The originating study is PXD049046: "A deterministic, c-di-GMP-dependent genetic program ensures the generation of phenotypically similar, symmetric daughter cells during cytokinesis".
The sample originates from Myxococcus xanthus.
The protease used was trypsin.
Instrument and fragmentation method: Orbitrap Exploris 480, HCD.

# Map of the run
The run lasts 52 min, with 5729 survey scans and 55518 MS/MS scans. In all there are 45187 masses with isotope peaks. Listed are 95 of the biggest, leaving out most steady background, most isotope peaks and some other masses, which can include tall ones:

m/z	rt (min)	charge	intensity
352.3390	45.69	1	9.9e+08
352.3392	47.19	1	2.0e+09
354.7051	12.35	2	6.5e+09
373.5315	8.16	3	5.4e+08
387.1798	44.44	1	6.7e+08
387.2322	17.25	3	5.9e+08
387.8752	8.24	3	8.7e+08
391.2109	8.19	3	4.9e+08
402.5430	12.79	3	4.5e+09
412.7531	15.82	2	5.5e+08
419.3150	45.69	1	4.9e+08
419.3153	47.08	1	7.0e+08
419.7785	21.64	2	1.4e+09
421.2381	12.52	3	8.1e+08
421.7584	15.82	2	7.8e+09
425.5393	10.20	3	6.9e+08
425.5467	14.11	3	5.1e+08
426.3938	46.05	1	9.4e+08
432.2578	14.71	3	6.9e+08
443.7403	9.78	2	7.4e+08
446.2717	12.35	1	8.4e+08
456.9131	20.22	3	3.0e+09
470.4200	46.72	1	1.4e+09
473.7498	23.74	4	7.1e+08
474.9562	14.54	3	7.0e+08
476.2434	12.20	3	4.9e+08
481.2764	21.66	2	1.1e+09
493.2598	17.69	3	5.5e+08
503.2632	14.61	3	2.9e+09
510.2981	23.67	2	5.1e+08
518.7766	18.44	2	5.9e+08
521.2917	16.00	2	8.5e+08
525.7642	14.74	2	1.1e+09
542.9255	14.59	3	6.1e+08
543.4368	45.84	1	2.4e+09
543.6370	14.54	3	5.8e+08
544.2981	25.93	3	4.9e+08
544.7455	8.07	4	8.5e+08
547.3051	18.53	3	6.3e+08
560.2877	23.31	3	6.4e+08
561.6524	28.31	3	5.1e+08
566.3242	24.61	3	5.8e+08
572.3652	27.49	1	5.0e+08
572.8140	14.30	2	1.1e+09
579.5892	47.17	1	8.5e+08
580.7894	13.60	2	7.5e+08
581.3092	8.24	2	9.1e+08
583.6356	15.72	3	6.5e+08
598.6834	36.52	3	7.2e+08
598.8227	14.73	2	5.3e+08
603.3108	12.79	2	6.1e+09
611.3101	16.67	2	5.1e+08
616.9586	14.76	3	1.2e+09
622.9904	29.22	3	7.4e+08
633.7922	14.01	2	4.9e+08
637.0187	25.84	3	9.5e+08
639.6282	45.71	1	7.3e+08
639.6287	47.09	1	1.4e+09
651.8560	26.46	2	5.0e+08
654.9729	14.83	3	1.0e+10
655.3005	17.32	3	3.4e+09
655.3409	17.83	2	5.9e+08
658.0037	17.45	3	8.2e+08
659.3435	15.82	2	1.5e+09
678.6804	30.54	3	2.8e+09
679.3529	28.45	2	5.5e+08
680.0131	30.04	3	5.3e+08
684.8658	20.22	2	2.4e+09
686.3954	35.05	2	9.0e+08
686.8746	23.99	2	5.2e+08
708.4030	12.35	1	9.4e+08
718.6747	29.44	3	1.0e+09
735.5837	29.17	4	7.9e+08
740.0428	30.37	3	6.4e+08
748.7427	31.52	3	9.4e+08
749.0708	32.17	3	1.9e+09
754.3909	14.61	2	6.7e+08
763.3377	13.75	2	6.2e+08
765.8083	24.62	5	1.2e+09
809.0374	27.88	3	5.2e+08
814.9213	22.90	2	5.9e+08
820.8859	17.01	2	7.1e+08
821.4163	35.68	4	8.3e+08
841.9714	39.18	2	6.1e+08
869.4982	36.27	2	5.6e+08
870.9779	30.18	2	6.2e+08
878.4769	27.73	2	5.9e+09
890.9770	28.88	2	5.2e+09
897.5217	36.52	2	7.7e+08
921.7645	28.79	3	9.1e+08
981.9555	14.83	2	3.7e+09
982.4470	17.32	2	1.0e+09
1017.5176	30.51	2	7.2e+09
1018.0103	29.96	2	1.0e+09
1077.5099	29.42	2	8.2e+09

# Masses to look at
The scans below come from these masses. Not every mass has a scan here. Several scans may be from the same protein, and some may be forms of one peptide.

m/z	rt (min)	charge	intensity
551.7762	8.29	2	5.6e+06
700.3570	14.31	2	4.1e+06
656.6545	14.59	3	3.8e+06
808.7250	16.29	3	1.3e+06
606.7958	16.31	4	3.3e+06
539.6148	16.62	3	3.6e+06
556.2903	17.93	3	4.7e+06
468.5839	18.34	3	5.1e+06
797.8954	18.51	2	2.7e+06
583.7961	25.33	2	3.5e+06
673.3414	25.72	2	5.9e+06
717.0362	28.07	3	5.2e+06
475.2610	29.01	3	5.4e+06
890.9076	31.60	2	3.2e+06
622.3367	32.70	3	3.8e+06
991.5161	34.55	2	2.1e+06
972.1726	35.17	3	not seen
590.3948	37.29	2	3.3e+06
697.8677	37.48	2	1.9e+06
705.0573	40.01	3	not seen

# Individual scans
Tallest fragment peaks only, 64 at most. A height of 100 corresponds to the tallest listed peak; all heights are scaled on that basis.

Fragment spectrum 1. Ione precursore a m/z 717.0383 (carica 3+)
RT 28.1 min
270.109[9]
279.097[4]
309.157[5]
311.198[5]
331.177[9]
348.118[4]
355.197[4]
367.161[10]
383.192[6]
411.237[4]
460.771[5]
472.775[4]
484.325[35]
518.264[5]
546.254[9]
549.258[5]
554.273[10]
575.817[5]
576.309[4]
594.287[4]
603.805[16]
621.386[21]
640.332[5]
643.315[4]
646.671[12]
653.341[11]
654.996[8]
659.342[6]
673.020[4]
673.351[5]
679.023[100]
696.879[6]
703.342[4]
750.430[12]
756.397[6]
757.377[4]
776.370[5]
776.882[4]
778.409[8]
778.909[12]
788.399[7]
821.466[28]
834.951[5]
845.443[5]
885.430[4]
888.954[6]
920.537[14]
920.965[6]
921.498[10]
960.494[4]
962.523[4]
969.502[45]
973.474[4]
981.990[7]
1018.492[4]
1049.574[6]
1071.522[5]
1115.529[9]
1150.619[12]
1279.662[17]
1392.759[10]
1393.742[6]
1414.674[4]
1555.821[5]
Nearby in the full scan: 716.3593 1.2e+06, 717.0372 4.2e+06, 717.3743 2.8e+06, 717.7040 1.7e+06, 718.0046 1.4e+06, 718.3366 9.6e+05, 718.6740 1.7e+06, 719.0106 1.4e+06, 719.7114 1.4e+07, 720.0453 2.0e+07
Rank 1: GGPPGDLYIETEVAEHPLVR - confident, 99%
Ions assigned: {"270.11": "int. PGD", "309.16": "b4", "311.20": "y5++", "367.16": "int. PPGD", "383.19": "int. PGDL", "411.24": "y7++", "460.77": "y8++", "484.33": "y4", "546.25": "int. PGDLY", "575.82": "y10++", "594.29": "b7", "621.39": "y5", "640.33": "y11++", "643.32": "int. PPGDLY", "646.67": "y17+++", "659.34": "int. PGDLYI", "679.02": "y18+++", "696.88": "y12++", "750.43": "y6", "778.41": "y13++", "778.91": "y13++ isotope", "821.47": "y7", "834.95": "y14++", "920.54": "y8", "920.97": "y16++", "960.49": "y17-H2O++", "969.50": "y17++", "1049.57": "y9", "1150.62": "y10", "1279.66": "y11", "1392.76": "y12", "1555.82": "y13"}

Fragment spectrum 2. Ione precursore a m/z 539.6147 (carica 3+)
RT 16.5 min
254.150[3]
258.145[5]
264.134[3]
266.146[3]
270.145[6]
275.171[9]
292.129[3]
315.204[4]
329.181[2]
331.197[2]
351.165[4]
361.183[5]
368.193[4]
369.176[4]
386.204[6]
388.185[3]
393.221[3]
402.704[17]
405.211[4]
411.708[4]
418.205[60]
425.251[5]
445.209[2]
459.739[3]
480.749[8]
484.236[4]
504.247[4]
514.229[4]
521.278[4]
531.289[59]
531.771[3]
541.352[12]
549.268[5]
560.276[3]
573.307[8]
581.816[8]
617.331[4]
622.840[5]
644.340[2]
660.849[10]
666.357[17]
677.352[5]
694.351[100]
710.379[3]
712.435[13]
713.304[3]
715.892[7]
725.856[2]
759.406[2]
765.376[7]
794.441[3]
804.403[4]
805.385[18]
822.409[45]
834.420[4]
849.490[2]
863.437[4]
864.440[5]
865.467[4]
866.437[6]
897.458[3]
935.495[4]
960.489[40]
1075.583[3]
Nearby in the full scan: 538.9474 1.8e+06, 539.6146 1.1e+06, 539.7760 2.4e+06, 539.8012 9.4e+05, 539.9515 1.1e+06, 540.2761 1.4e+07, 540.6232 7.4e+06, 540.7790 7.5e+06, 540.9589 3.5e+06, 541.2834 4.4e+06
Rank 1: no peptide assigned
Seems to contain ions of: GSLQYLGEGR/2 at m/z 540.28, with b3 258.15, y3 361.18, b4 386.20, y4 418.21, y5 531.29, b5 549.27, y6 694.35, y7 822.41, y8 935.50

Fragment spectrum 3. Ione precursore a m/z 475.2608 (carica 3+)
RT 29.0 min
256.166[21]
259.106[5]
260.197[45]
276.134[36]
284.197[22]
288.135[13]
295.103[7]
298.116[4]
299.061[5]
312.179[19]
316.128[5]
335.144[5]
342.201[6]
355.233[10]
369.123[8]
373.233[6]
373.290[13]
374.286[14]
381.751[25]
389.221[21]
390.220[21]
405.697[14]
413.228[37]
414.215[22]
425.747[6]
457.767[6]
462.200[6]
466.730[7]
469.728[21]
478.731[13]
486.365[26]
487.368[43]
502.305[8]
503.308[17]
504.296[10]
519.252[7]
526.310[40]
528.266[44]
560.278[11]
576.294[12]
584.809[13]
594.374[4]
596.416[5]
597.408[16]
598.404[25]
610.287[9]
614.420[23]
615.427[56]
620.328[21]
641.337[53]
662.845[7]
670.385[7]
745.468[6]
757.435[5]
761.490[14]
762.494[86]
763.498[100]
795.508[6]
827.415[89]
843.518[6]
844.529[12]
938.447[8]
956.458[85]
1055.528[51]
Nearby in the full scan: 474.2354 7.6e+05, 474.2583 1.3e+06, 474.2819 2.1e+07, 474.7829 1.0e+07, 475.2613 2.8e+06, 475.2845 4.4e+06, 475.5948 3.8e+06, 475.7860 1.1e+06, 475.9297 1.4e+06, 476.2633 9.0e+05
Rank 1: ALAIVEWDLTHR - confident, 99%
Ions assigned: {"256.17": "b3", "284.20": "int. AIV", "288.14": "int. EW-CO", "298.12": "int. EW-H2O", "312.18": "y2", "316.13": "int. EW", "342.20": "int. IVE", "405.70": "y6-NH3++", "413.23": "y3", "414.22": "y6++", "469.73": "y7-H2O++", "478.73": "y7++", "526.31": "y4", "528.27": "y8++", "576.29": "y9-NH3++", "584.81": "y9++", "620.33": "y10++", "641.34": "y5", "827.42": "y6", "938.45": "y7-H2O", "956.46": "y7", "1055.53": "y8"}
Apparently also in the isolation window: DAFQLILK/2 at m/z 474.28, with y2 260.20, b4 462.20, y4 486.37, y5 614.42, y6 761.49

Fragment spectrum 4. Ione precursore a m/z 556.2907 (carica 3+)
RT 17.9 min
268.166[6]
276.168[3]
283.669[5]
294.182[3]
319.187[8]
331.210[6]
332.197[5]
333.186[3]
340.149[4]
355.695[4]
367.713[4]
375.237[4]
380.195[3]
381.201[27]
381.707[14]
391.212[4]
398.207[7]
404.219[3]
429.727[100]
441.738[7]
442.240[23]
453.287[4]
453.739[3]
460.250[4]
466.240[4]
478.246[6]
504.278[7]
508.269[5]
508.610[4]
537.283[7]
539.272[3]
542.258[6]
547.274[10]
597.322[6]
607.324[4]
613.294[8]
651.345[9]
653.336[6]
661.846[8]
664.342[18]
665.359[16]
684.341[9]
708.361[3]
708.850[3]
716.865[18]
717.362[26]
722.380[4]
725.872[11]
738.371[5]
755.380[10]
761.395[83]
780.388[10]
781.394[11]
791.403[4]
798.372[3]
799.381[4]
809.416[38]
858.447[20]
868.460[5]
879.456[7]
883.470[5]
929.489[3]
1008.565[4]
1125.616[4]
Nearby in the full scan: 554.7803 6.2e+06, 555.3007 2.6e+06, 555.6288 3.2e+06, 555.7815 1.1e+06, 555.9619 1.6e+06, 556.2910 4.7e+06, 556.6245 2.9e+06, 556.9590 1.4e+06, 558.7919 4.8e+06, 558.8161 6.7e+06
Rank 1: SGPDGKPVAPPGFEGVR - confident, 99%
Ions assigned: {"268.17": "int. PVA", "331.21": "y3", "381.20": "y7++", "398.21": "int. PDGK", "429.73": "y8++", "442.24": "y4-H2O", "453.74": "b10++", "460.25": "y4", "508.27": "y15+++", "542.26": "b6", "607.32": "y5", "664.34": "y6", "738.37": "b8", "761.40": "y7", "791.40": "b9-H2O", "809.42": "b9", "858.45": "y8", "929.49": "y9", "1125.62": "y11"}
Apparently also in the isolation window: TLQEGQKVEFEVTR/3 at m/z 555.29, with y2 276.17, y3 375.24, y4 504.28, y5 651.35, y6 780.39, y7 879.46

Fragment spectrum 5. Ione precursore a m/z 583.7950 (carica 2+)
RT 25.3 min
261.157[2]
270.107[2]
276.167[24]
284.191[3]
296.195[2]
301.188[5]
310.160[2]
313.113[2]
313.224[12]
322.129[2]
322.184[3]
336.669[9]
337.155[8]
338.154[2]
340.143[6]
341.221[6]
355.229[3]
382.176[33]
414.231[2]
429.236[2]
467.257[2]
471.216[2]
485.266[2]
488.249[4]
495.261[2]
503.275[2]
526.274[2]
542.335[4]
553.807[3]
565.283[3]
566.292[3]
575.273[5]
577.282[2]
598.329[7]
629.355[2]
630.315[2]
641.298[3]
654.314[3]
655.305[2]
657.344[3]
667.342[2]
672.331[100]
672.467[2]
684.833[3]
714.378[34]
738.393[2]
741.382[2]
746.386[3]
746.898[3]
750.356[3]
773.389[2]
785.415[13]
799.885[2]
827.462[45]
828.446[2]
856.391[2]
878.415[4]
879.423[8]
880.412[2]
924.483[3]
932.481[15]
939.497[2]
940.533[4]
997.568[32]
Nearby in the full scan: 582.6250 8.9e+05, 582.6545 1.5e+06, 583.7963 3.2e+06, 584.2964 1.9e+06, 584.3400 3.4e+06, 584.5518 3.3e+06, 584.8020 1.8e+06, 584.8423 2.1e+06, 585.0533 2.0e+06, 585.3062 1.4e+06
Rank 1: SFFLPSPDTR - confident, 99%
Ions assigned: {"276.17": "y2", "336.67": "y6++", "382.18": "b3", "471.22": "y4-NH3", "488.25": "y4", "495.26": "b4", "575.27": "y5", "655.31": "y6-NH3", "672.33": "y6", "785.42": "y7", "932.48": "y8"}
Apparently also in the isolation window: AVGILGDLQGPK/2 at m/z 584.34, with y3 301.19, b4 341.22, y7 714.38, y8 827.46, y10 997.57

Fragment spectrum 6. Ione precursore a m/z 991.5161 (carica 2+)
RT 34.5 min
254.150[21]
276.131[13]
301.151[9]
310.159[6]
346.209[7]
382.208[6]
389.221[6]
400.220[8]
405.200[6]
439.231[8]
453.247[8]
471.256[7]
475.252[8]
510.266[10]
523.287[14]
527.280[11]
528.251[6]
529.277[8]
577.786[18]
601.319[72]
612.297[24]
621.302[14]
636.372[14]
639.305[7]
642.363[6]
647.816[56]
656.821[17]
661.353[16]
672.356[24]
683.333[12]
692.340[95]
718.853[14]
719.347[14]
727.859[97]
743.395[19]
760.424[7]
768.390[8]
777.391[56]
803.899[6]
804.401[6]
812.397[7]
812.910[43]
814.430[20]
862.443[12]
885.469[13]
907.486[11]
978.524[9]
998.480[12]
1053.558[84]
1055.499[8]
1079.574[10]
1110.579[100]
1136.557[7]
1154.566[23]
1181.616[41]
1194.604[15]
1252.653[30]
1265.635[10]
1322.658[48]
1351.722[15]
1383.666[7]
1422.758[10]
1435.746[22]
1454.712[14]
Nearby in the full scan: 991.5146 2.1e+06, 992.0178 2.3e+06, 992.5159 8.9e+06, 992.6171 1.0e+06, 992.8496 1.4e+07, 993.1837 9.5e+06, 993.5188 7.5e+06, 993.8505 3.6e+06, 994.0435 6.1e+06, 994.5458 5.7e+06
Rank 1: GTIFQLGADTAFVSVEGAAK - confident, 98%
Ions assigned: {"254.15": "b3-H2O", "346.21": "y4", "475.25": "y5", "529.28": "b5-H2O", "642.36": "b6-H2O", "661.35": "y7", "743.40": "y8-NH3", "760.42": "y8", "907.49": "y9", "978.52": "y10", "1079.57": "y11", "1194.60": "y12", "1265.64": "y13", "1322.66": "y14", "1435.75": "y15"}

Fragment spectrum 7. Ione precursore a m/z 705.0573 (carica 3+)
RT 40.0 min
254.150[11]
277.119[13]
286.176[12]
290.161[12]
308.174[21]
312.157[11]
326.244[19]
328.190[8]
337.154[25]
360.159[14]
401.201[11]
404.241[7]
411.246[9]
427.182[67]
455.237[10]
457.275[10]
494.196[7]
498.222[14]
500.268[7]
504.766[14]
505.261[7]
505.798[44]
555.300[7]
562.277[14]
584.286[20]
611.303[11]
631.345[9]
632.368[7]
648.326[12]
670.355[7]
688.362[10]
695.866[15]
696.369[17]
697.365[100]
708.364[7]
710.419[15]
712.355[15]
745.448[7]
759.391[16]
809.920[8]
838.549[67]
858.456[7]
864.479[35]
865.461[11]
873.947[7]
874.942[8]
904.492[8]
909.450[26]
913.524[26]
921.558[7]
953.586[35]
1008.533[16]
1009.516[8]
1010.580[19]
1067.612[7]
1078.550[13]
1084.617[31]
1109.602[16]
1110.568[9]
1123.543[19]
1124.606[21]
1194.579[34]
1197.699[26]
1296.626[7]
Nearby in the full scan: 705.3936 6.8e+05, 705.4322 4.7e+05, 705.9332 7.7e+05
Rank 1: VDIFGVVASTGGPPALADVLSK - fairly confident, 90%
Ions assigned: {"308.17": "y6-NH3++", "328.19": "b3", "457.28": "y9++", "505.80": "y10++", "631.35": "b6", "632.37": "y6", "745.45": "y7", "913.52": "y9", "1010.58": "y10", "1067.61": "y11"}
Apparently also in the isolation window: VLLMDPVALGLLR/2 at m/z 705.43, with b3 326.24, y8 838.55, y9 953.59, y10 1084.62, y11 1197.70

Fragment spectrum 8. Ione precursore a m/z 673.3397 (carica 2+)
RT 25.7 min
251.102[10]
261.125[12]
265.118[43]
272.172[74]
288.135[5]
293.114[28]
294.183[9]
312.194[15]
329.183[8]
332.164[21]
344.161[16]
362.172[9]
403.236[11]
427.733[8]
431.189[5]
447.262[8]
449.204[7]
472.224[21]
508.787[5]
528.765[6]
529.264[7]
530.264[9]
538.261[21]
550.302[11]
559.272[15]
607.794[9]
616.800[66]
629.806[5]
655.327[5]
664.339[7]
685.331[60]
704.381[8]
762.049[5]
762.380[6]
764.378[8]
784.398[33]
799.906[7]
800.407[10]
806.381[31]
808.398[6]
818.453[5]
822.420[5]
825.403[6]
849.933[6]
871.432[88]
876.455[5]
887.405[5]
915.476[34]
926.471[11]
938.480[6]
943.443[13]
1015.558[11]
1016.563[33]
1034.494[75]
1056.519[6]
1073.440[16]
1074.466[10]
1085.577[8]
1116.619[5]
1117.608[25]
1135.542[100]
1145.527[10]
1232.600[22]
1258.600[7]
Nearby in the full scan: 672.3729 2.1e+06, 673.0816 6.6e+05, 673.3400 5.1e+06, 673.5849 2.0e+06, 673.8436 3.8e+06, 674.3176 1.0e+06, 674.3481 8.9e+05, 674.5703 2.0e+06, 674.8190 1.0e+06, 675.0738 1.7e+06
Rank 1: LPTYSVFYEAR - confident, 99%
Ions assigned: {"251.10": "int. YS", "265.12": "int. TY", "293.11": "int. YE", "294.18": "b3-H2O", "312.19": "b3", "344.16": "int. PTY-H2O", "362.17": "int. PTY", "449.20": "int. PTYS", "538.26": "y4", "559.27": "y9-H2O++", "607.79": "y10-H2O++", "616.80": "y10++", "664.34": "p-H2O++", "685.33": "y5", "784.40": "y6", "871.43": "y7", "1034.49": "y8", "1135.54": "y9", "1232.60": "y10"}

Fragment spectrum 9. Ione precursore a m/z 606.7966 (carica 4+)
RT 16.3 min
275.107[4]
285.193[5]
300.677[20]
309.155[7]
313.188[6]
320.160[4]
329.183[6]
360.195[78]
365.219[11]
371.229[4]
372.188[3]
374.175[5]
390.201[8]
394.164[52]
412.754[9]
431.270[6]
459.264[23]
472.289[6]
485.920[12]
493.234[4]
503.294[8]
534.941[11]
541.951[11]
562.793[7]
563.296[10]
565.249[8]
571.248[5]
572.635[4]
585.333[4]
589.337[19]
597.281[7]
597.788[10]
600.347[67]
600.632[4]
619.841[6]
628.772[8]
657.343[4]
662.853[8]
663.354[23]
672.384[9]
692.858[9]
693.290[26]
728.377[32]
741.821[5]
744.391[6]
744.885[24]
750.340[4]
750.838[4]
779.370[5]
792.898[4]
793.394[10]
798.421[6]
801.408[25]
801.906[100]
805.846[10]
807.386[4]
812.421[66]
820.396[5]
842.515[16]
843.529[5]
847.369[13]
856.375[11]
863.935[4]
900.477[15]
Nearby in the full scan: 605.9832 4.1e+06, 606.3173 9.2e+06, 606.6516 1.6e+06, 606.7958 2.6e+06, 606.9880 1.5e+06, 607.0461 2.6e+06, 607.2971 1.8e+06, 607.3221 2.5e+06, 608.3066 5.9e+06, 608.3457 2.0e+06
Rank 1: KGEDAEREPEDEPQTLPSGLAR - fairly confident, 90%
Ions assigned: {"300.68": "y6++", "503.29": "y5", "600.35": "y6", "628.77": "b11++", "693.29": "b12++", "741.82": "b13++", "805.85": "b14++", "847.37": "b15-H2O++", "856.38": "b15++"}

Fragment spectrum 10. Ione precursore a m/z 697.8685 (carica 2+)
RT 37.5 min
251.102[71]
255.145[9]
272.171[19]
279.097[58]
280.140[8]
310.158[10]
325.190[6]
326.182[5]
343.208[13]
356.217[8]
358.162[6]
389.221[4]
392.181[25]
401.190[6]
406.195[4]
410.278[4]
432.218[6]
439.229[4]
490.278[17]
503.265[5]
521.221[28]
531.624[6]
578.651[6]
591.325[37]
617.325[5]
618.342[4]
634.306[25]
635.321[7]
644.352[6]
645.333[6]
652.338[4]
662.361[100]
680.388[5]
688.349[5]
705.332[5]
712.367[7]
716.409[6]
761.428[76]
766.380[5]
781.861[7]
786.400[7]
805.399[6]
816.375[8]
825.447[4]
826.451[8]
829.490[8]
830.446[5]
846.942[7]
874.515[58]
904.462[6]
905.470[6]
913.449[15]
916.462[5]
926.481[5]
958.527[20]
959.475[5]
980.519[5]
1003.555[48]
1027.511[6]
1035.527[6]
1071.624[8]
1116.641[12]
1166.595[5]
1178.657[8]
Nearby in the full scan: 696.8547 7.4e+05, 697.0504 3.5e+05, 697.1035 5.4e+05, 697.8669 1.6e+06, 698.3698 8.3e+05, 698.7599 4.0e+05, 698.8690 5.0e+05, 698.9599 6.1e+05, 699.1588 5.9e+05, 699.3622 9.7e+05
Rank 1: DYLELVATFAPR - confident, 99%
Ions assigned: {"251.10": "a2", "255.15": "y2-NH3", "272.17": "y2", "279.10": "b2", "326.18": "y3-NH3", "343.21": "y3", "356.22": "int. LEL", "392.18": "b3", "406.20": "int. YLE", "490.28": "y4", "521.22": "b4", "591.33": "y5", "634.31": "b5", "644.35": "y6-H2O", "645.33": "y6-NH3", "662.36": "y6", "761.43": "y7", "786.40": "b7-H2O", "874.52": "y8", "1003.56": "y9", "1116.64": "y10"}

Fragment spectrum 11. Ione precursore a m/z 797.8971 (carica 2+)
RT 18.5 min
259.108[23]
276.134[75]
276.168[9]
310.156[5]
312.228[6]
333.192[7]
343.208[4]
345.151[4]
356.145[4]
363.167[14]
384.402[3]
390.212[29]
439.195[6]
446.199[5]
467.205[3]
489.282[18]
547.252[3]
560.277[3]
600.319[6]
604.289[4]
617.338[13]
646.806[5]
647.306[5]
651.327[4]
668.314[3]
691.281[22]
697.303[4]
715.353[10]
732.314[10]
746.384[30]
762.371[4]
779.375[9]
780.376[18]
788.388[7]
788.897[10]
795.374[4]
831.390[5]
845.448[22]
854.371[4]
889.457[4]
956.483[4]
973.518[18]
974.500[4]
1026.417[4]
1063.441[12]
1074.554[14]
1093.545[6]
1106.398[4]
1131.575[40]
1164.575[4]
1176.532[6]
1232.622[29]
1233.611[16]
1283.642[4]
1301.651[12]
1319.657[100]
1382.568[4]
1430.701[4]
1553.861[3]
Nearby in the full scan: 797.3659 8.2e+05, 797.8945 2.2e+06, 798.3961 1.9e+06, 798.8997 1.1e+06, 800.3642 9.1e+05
Rank 1: FQSTGTQVEQVGWK - confident, 99%
Ions assigned: {"259.11": "b2-NH3", "276.13": "b2", "333.19": "y2", "345.15": "b3-H2O", "363.17": "b3", "390.21": "y3", "446.20": "b4-H2O", "489.28": "y4", "600.32": "y5-NH3", "617.34": "y5", "651.33": "y12-H2O++", "715.35": "y13-H2O++", "746.38": "y6", "788.90": "p-H2O++", "831.39": "b8-H2O", "845.45": "y7", "956.48": "y8-NH3", "973.52": "y8", "1074.55": "y9", "1131.58": "y10", "1232.62": "y11", "1301.65": "y12-H2O", "1319.66": "y12", "1430.70": "y13-NH3"}

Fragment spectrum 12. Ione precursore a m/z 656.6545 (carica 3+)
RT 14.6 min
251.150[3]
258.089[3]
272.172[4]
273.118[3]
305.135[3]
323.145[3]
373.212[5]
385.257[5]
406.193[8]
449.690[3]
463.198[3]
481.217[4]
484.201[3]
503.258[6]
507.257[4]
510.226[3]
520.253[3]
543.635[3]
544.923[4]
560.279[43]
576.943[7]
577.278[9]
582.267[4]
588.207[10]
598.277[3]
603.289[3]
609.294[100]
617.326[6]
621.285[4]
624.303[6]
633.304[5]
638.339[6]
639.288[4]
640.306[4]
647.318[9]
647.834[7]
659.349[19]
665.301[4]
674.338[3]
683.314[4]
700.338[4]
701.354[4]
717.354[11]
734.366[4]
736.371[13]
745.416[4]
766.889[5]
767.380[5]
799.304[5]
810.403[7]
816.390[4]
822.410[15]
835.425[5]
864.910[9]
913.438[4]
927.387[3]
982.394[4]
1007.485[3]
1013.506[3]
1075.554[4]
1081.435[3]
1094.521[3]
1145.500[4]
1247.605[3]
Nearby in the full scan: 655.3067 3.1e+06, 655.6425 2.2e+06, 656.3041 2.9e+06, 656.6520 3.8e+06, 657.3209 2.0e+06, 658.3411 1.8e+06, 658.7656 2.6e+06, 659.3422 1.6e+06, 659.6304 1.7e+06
Rank 1: AAPPC[+57.0215]PQC[+57.0215]GGAGVKEELAR - fairly confident, 90%
Ions assigned: {"373.21": "y6++", "576.94": "y16+++", "577.28": "y16+++ isotope", "609.29": "y17+++", "617.33": "y5", "736.37": "y14++", "745.42": "y6", "816.39": "y15++", "864.91": "y16++", "913.44": "y17++"}

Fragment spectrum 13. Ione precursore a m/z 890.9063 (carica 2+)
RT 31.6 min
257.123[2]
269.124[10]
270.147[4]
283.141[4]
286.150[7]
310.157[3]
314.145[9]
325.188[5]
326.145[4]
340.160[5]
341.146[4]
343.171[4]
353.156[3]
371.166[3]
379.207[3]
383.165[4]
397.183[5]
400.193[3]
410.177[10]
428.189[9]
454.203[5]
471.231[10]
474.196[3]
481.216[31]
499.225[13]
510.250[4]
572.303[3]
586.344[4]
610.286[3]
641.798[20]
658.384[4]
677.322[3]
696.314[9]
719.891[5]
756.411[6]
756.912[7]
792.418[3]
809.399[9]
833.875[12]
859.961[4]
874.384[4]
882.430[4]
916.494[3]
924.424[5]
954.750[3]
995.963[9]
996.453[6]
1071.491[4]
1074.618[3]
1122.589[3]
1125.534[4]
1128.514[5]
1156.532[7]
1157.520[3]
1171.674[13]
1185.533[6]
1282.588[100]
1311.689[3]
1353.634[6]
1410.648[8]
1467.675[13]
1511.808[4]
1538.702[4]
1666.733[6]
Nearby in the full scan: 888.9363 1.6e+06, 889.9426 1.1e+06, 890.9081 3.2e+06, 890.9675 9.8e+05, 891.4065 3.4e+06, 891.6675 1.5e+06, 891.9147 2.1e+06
Rank 1: GGGAAGGAPGGFDIGEMFGR - confident, 99%
Ions assigned: {"257.12": "int. GGAA", "283.14": "int. GGAP", "286.15": "a5", "314.15": "b5", "343.17": "a6", "353.16": "b6-H2O", "371.17": "b6", "379.21": "y3", "400.19": "a7", "410.18": "b7-H2O", "428.19": "b7", "471.23": "a8", "474.20": "int. PGGFD", "481.22": "b8-H2O", "499.23": "b8", "510.25": "y4", "641.80": "y12++", "677.32": "y13++", "696.31": "y6", "809.40": "y7", "833.88": "y18++", "924.42": "y8", "1071.49": "y9", "1128.51": "y10", "1185.53": "y11", "1282.59": "y12", "1353.63": "y13", "1410.65": "y14", "1467.68": "y15", "1538.70": "y16"}

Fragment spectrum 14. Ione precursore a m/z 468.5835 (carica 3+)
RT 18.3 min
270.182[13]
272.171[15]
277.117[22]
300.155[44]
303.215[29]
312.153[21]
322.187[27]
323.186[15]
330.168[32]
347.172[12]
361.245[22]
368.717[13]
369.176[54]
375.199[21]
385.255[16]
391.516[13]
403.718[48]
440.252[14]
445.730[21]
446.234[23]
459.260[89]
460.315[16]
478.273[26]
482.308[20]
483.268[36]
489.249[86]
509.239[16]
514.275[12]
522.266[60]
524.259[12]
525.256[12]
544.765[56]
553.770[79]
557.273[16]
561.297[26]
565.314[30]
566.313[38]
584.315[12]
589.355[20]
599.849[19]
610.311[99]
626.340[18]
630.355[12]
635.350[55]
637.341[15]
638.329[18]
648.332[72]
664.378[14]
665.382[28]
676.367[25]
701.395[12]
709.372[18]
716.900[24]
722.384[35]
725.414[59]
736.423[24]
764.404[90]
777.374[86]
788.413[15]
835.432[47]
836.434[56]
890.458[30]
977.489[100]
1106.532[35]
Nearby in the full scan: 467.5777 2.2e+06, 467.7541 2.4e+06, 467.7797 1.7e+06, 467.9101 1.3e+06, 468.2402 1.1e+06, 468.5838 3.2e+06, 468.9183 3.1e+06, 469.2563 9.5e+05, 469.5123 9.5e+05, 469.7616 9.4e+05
Rank 1: AIIESLESEEKR - confident, 99%
Ions assigned: {"303.22": "y2", "312.15": "int. IES-H2O", "330.17": "int. IES", "445.73": "y7++", "446.23": "y7++ isotope", "489.25": "y8++", "544.77": "y9-H2O++", "553.77": "y9++", "561.30": "y4", "610.31": "y10++", "648.33": "y5", "777.37": "y6", "890.46": "y7", "977.49": "y8", "1106.53": "y9"}
Apparently also in the isolation window: VAELFEAR/2 at m/z 467.75, with b3 300.16, y3 375.20, y4 522.27, y5 635.35, y7 835.43

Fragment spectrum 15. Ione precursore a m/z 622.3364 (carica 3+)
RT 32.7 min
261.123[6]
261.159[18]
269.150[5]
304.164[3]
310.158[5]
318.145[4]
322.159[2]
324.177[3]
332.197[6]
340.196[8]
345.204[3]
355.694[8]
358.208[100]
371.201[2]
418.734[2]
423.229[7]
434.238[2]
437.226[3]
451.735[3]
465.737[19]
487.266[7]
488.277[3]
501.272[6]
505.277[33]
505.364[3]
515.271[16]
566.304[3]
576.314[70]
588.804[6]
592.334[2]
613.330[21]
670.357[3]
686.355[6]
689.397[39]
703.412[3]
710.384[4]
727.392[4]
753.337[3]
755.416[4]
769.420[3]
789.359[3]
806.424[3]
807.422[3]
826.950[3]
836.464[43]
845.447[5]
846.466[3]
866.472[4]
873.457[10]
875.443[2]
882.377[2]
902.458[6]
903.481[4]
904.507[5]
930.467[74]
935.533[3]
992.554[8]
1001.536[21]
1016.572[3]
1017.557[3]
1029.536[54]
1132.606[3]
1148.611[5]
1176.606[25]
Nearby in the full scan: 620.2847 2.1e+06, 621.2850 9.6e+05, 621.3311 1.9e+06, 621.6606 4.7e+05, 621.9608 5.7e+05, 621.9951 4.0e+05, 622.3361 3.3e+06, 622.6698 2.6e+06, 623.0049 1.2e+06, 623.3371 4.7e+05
Rank 1: VDRIEPYGVFLAFPGGK - confident, 99%
Ions assigned: {"261.12": "int. PY", "261.16": "y3", "304.16": "int. GVF", "318.15": "int. PYG", "332.20": "int. FLA", "340.20": "y4-H2O", "345.20": "y7++", "355.69": "b6++", "358.21": "y4", "371.20": "b3", "418.73": "y8++", "437.23": "b7++", "465.74": "b8++", "505.28": "y5", "515.27": "b9++", "576.31": "y6", "588.80": "b10++", "613.33": "b5", "689.40": "y7", "710.38": "b6", "836.46": "y8", "930.47": "b8", "935.53": "y9", "992.55": "y10", "1001.54": "a9", "1029.54": "b9", "1148.61": "a10", "1176.61": "b10"}

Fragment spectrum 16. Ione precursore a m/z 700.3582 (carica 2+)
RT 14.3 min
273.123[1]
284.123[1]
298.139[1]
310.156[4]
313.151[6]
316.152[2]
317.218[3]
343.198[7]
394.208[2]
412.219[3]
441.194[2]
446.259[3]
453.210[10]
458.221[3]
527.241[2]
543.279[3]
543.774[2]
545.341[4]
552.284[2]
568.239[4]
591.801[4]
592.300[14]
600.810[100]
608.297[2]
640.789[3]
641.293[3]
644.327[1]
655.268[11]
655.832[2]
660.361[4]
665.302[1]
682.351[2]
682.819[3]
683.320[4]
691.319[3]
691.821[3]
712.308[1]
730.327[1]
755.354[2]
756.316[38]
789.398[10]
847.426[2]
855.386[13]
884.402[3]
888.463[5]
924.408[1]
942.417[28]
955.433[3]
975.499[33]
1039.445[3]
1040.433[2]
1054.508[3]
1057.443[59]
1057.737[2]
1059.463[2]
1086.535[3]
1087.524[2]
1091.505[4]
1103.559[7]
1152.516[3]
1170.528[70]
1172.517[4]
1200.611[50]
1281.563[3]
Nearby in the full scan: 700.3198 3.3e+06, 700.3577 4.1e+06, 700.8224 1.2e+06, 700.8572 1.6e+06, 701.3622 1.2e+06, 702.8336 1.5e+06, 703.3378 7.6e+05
Rank 1: AQPQSVEDVEAVK - confident, 99%
Ions assigned: {"298.14": "int. SVE-H2O", "313.15": "int. PQS", "316.15": "int. SVE", "317.22": "y3", "412.22": "int. PQSV", "446.26": "y4", "543.28": "y10-H2O++", "543.77": "y10-NH3++", "552.28": "y10++", "591.80": "y11-H2O++", "592.30": "y11-NH3++", "600.81": "y11++", "655.83": "y12-H2O++", "660.36": "y6", "789.40": "y7", "855.39": "b8", "888.46": "y8", "975.50": "y9", "1086.54": "y10-NH3", "1103.56": "y10", "1200.61": "y11"}
Apparently also in the isolation window: TQIDSVTSDYDR/2 at m/z 700.32, with b3 343.20, y3 453.21, b4 458.22, y4 568.24, b6 644.33, y5 655.27, y6 756.32, y8 942.42, y9 1057.44, y10 1170.53

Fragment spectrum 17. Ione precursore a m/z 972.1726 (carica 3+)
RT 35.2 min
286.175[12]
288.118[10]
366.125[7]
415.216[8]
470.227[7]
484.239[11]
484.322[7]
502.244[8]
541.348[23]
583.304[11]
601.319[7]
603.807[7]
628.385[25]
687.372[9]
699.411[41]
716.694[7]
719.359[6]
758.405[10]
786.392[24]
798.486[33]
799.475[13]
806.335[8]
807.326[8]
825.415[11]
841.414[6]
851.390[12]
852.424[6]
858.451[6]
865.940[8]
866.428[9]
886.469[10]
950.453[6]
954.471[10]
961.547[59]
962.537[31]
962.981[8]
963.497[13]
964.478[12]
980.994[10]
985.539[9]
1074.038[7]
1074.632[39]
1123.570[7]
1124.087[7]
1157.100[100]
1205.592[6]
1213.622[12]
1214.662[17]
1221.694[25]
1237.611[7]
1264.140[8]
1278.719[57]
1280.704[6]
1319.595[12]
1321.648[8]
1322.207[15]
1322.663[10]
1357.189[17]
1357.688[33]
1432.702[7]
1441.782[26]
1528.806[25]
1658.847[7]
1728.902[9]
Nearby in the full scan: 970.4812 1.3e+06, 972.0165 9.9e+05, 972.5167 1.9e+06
Rank 1: TVADTLPEVVNAIRGPYEEDLAVGTGAR with an M+1 precursor - tentative, 60%
Ions assigned: {"470.23": "b5-H2O", "583.30": "b6-H2O", "601.32": "b6", "852.42": "y16++", "963.50": "b18++", "1157.10": "y22++", "1213.62": "y23++", "1264.14": "y24++", "1321.65": "y25++", "1357.19": "y26++", "1357.69": "y26++ isotope"}

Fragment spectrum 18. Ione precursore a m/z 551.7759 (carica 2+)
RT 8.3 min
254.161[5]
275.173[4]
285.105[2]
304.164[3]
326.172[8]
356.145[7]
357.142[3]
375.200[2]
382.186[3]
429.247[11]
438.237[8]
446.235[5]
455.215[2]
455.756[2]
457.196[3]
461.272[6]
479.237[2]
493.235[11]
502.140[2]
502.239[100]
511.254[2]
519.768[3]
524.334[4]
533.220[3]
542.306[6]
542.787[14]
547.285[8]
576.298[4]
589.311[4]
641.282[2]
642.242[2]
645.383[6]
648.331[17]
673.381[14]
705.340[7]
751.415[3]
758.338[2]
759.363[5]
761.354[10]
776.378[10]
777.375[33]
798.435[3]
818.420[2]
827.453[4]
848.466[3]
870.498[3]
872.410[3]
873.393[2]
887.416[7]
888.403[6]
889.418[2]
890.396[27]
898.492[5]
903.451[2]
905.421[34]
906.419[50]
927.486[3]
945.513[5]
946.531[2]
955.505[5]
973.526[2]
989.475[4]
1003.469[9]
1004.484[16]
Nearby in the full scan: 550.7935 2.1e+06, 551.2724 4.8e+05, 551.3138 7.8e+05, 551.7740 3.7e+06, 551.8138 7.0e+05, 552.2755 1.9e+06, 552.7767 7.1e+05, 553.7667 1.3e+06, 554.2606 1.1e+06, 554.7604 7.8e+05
Rank 1: VPEETTAEAR - fairly confident, 90%
Ions assigned: {"326.17": "b3", "356.15": "int. PEE", "375.20": "y3", "446.24": "y4", "455.22": "b4", "457.20": "int. PEET", "493.24": "y9-H2O++", "502.24": "y9++", "547.29": "y5", "648.33": "y6", "759.36": "y7-H2O", "777.38": "y7", "888.40": "y8-H2O", "906.42": "y8", "1003.47": "y9"}
Apparently also in the isolation window: RPPPPGAPGAGK/2 at m/z 551.31, with b2 254.16, y3 275.17, y5 429.25, b7 673.38, y9 751.42, b9 827.45, y10 848.47, b10 898.49, y11 945.51

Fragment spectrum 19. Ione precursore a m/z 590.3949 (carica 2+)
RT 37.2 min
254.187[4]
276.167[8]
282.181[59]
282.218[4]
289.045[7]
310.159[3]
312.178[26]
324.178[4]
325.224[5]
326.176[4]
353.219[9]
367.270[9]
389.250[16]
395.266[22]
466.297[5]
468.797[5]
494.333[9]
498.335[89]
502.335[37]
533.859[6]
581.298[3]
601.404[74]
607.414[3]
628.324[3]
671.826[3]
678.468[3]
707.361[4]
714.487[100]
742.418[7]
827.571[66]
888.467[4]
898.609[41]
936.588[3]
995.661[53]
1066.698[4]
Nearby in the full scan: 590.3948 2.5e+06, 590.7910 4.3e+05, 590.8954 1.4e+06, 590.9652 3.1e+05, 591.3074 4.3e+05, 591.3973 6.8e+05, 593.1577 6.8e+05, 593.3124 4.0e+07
Rank 1: LAPAIIVLITR - tentative, 50% or IAPAIIVLITR - tentative, 50%
Ions assigned for the leading candidate: {"254.19": "a3", "276.17": "y2", "282.18": "b3", "325.22": "a4", "353.22": "b4", "389.25": "y3", "395.27": "int. PAII", "466.30": "b5", "494.33": "int. PAIIV", "498.34": "y9++", "502.34": "y4", "533.86": "y10++", "601.40": "y5", "607.41": "int. PAIIVL", "714.49": "y6", "827.57": "y7", "898.61": "y8", "995.66": "y9", "1066.70": "y10"}

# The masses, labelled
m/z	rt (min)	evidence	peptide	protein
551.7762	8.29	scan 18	VPEETTAEAR	dnaJ
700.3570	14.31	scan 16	AQPQSVEDVEAVK	topB
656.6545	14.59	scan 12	AAPPC[+57.0215]PQC[+57.0215]GGAGVKEELAR	dnaJ
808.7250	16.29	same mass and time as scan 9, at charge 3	KGEDAEREPEDEPQTLPSGLAR	topB
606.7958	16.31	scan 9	KGEDAEREPEDEPQTLPSGLAR	topB
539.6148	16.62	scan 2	unknown	-
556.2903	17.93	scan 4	SGPDGKPVAPPGFEGVR	topB
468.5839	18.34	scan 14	AIIESLESEEKR	topB
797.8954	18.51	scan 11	FQSTGTQVEQVGWK	topB
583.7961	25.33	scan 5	SFFLPSPDTR	nadE
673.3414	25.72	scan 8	LPTYSVFYEAR	nadE
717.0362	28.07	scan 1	GGPPGDLYIETEVAEHPLVR	dnaJ
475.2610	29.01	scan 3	ALAIVEWDLTHR	nudC
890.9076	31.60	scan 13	GGGAAGGAPGGFDIGEMFGR	dnaJ
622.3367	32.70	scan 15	VDRIEPYGVFLAFPGGK	Ribosomal protein S1 family protein (Q1D6H1)
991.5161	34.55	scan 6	GTIFQLGADTAFVSVEGAAK	Ribosomal protein S1 family protein (Q1D6H1)
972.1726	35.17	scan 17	TVADTLPEVVNAIRGPYEEDLAVGTGAR with an M+1 precursor (uncertain)	topB, if the peptide is right
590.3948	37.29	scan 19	LAPAIIVLITR (I or L uncertain)	nudC
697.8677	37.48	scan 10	DYLELVATFAPR	topB
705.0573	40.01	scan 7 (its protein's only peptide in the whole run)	VDIFGVVASTGGPPALADVLSK	cheB3 (rests on one peptide)

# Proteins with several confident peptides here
- Scans 1, 12, 13 and 18: 4 peptides of Chaperone protein DnaJ (dnaJ, Q8KRC9). These scans cover residues 121-140, 226-244, 271-290 and 362-371 of its 391 residues.
- Scans 3 and 19: 2 peptides of NAD-capped RNA hydrolase NudC (nudC, A0AAF1D836). These scans cover residues 104-115 and 146-156 of its 277 residues.
- Scans 4, 9, 10, 11, 14 and 16: 6 peptides of ATP-dependent DNA helicase RecQ (topB, Q1DEW9). These scans cover residues 211-222, 239-255, 279-290, 447-460 and 479-513 of its 1560 residues. Scan 17 may belong here too.
- Scans 5 and 8: 2 peptides of Glutamine-dependent NAD(+) synthetase (nadE, Q84FA9). These scans cover residues 116-126 and 310-319 of its 630 residues.
- Scans 6 and 15: 2 peptides of Ribosomal protein S1 family protein (MXAN_3559, Q1D6H1). These scans cover residues 80-99 and 448-464 of its 548 residues.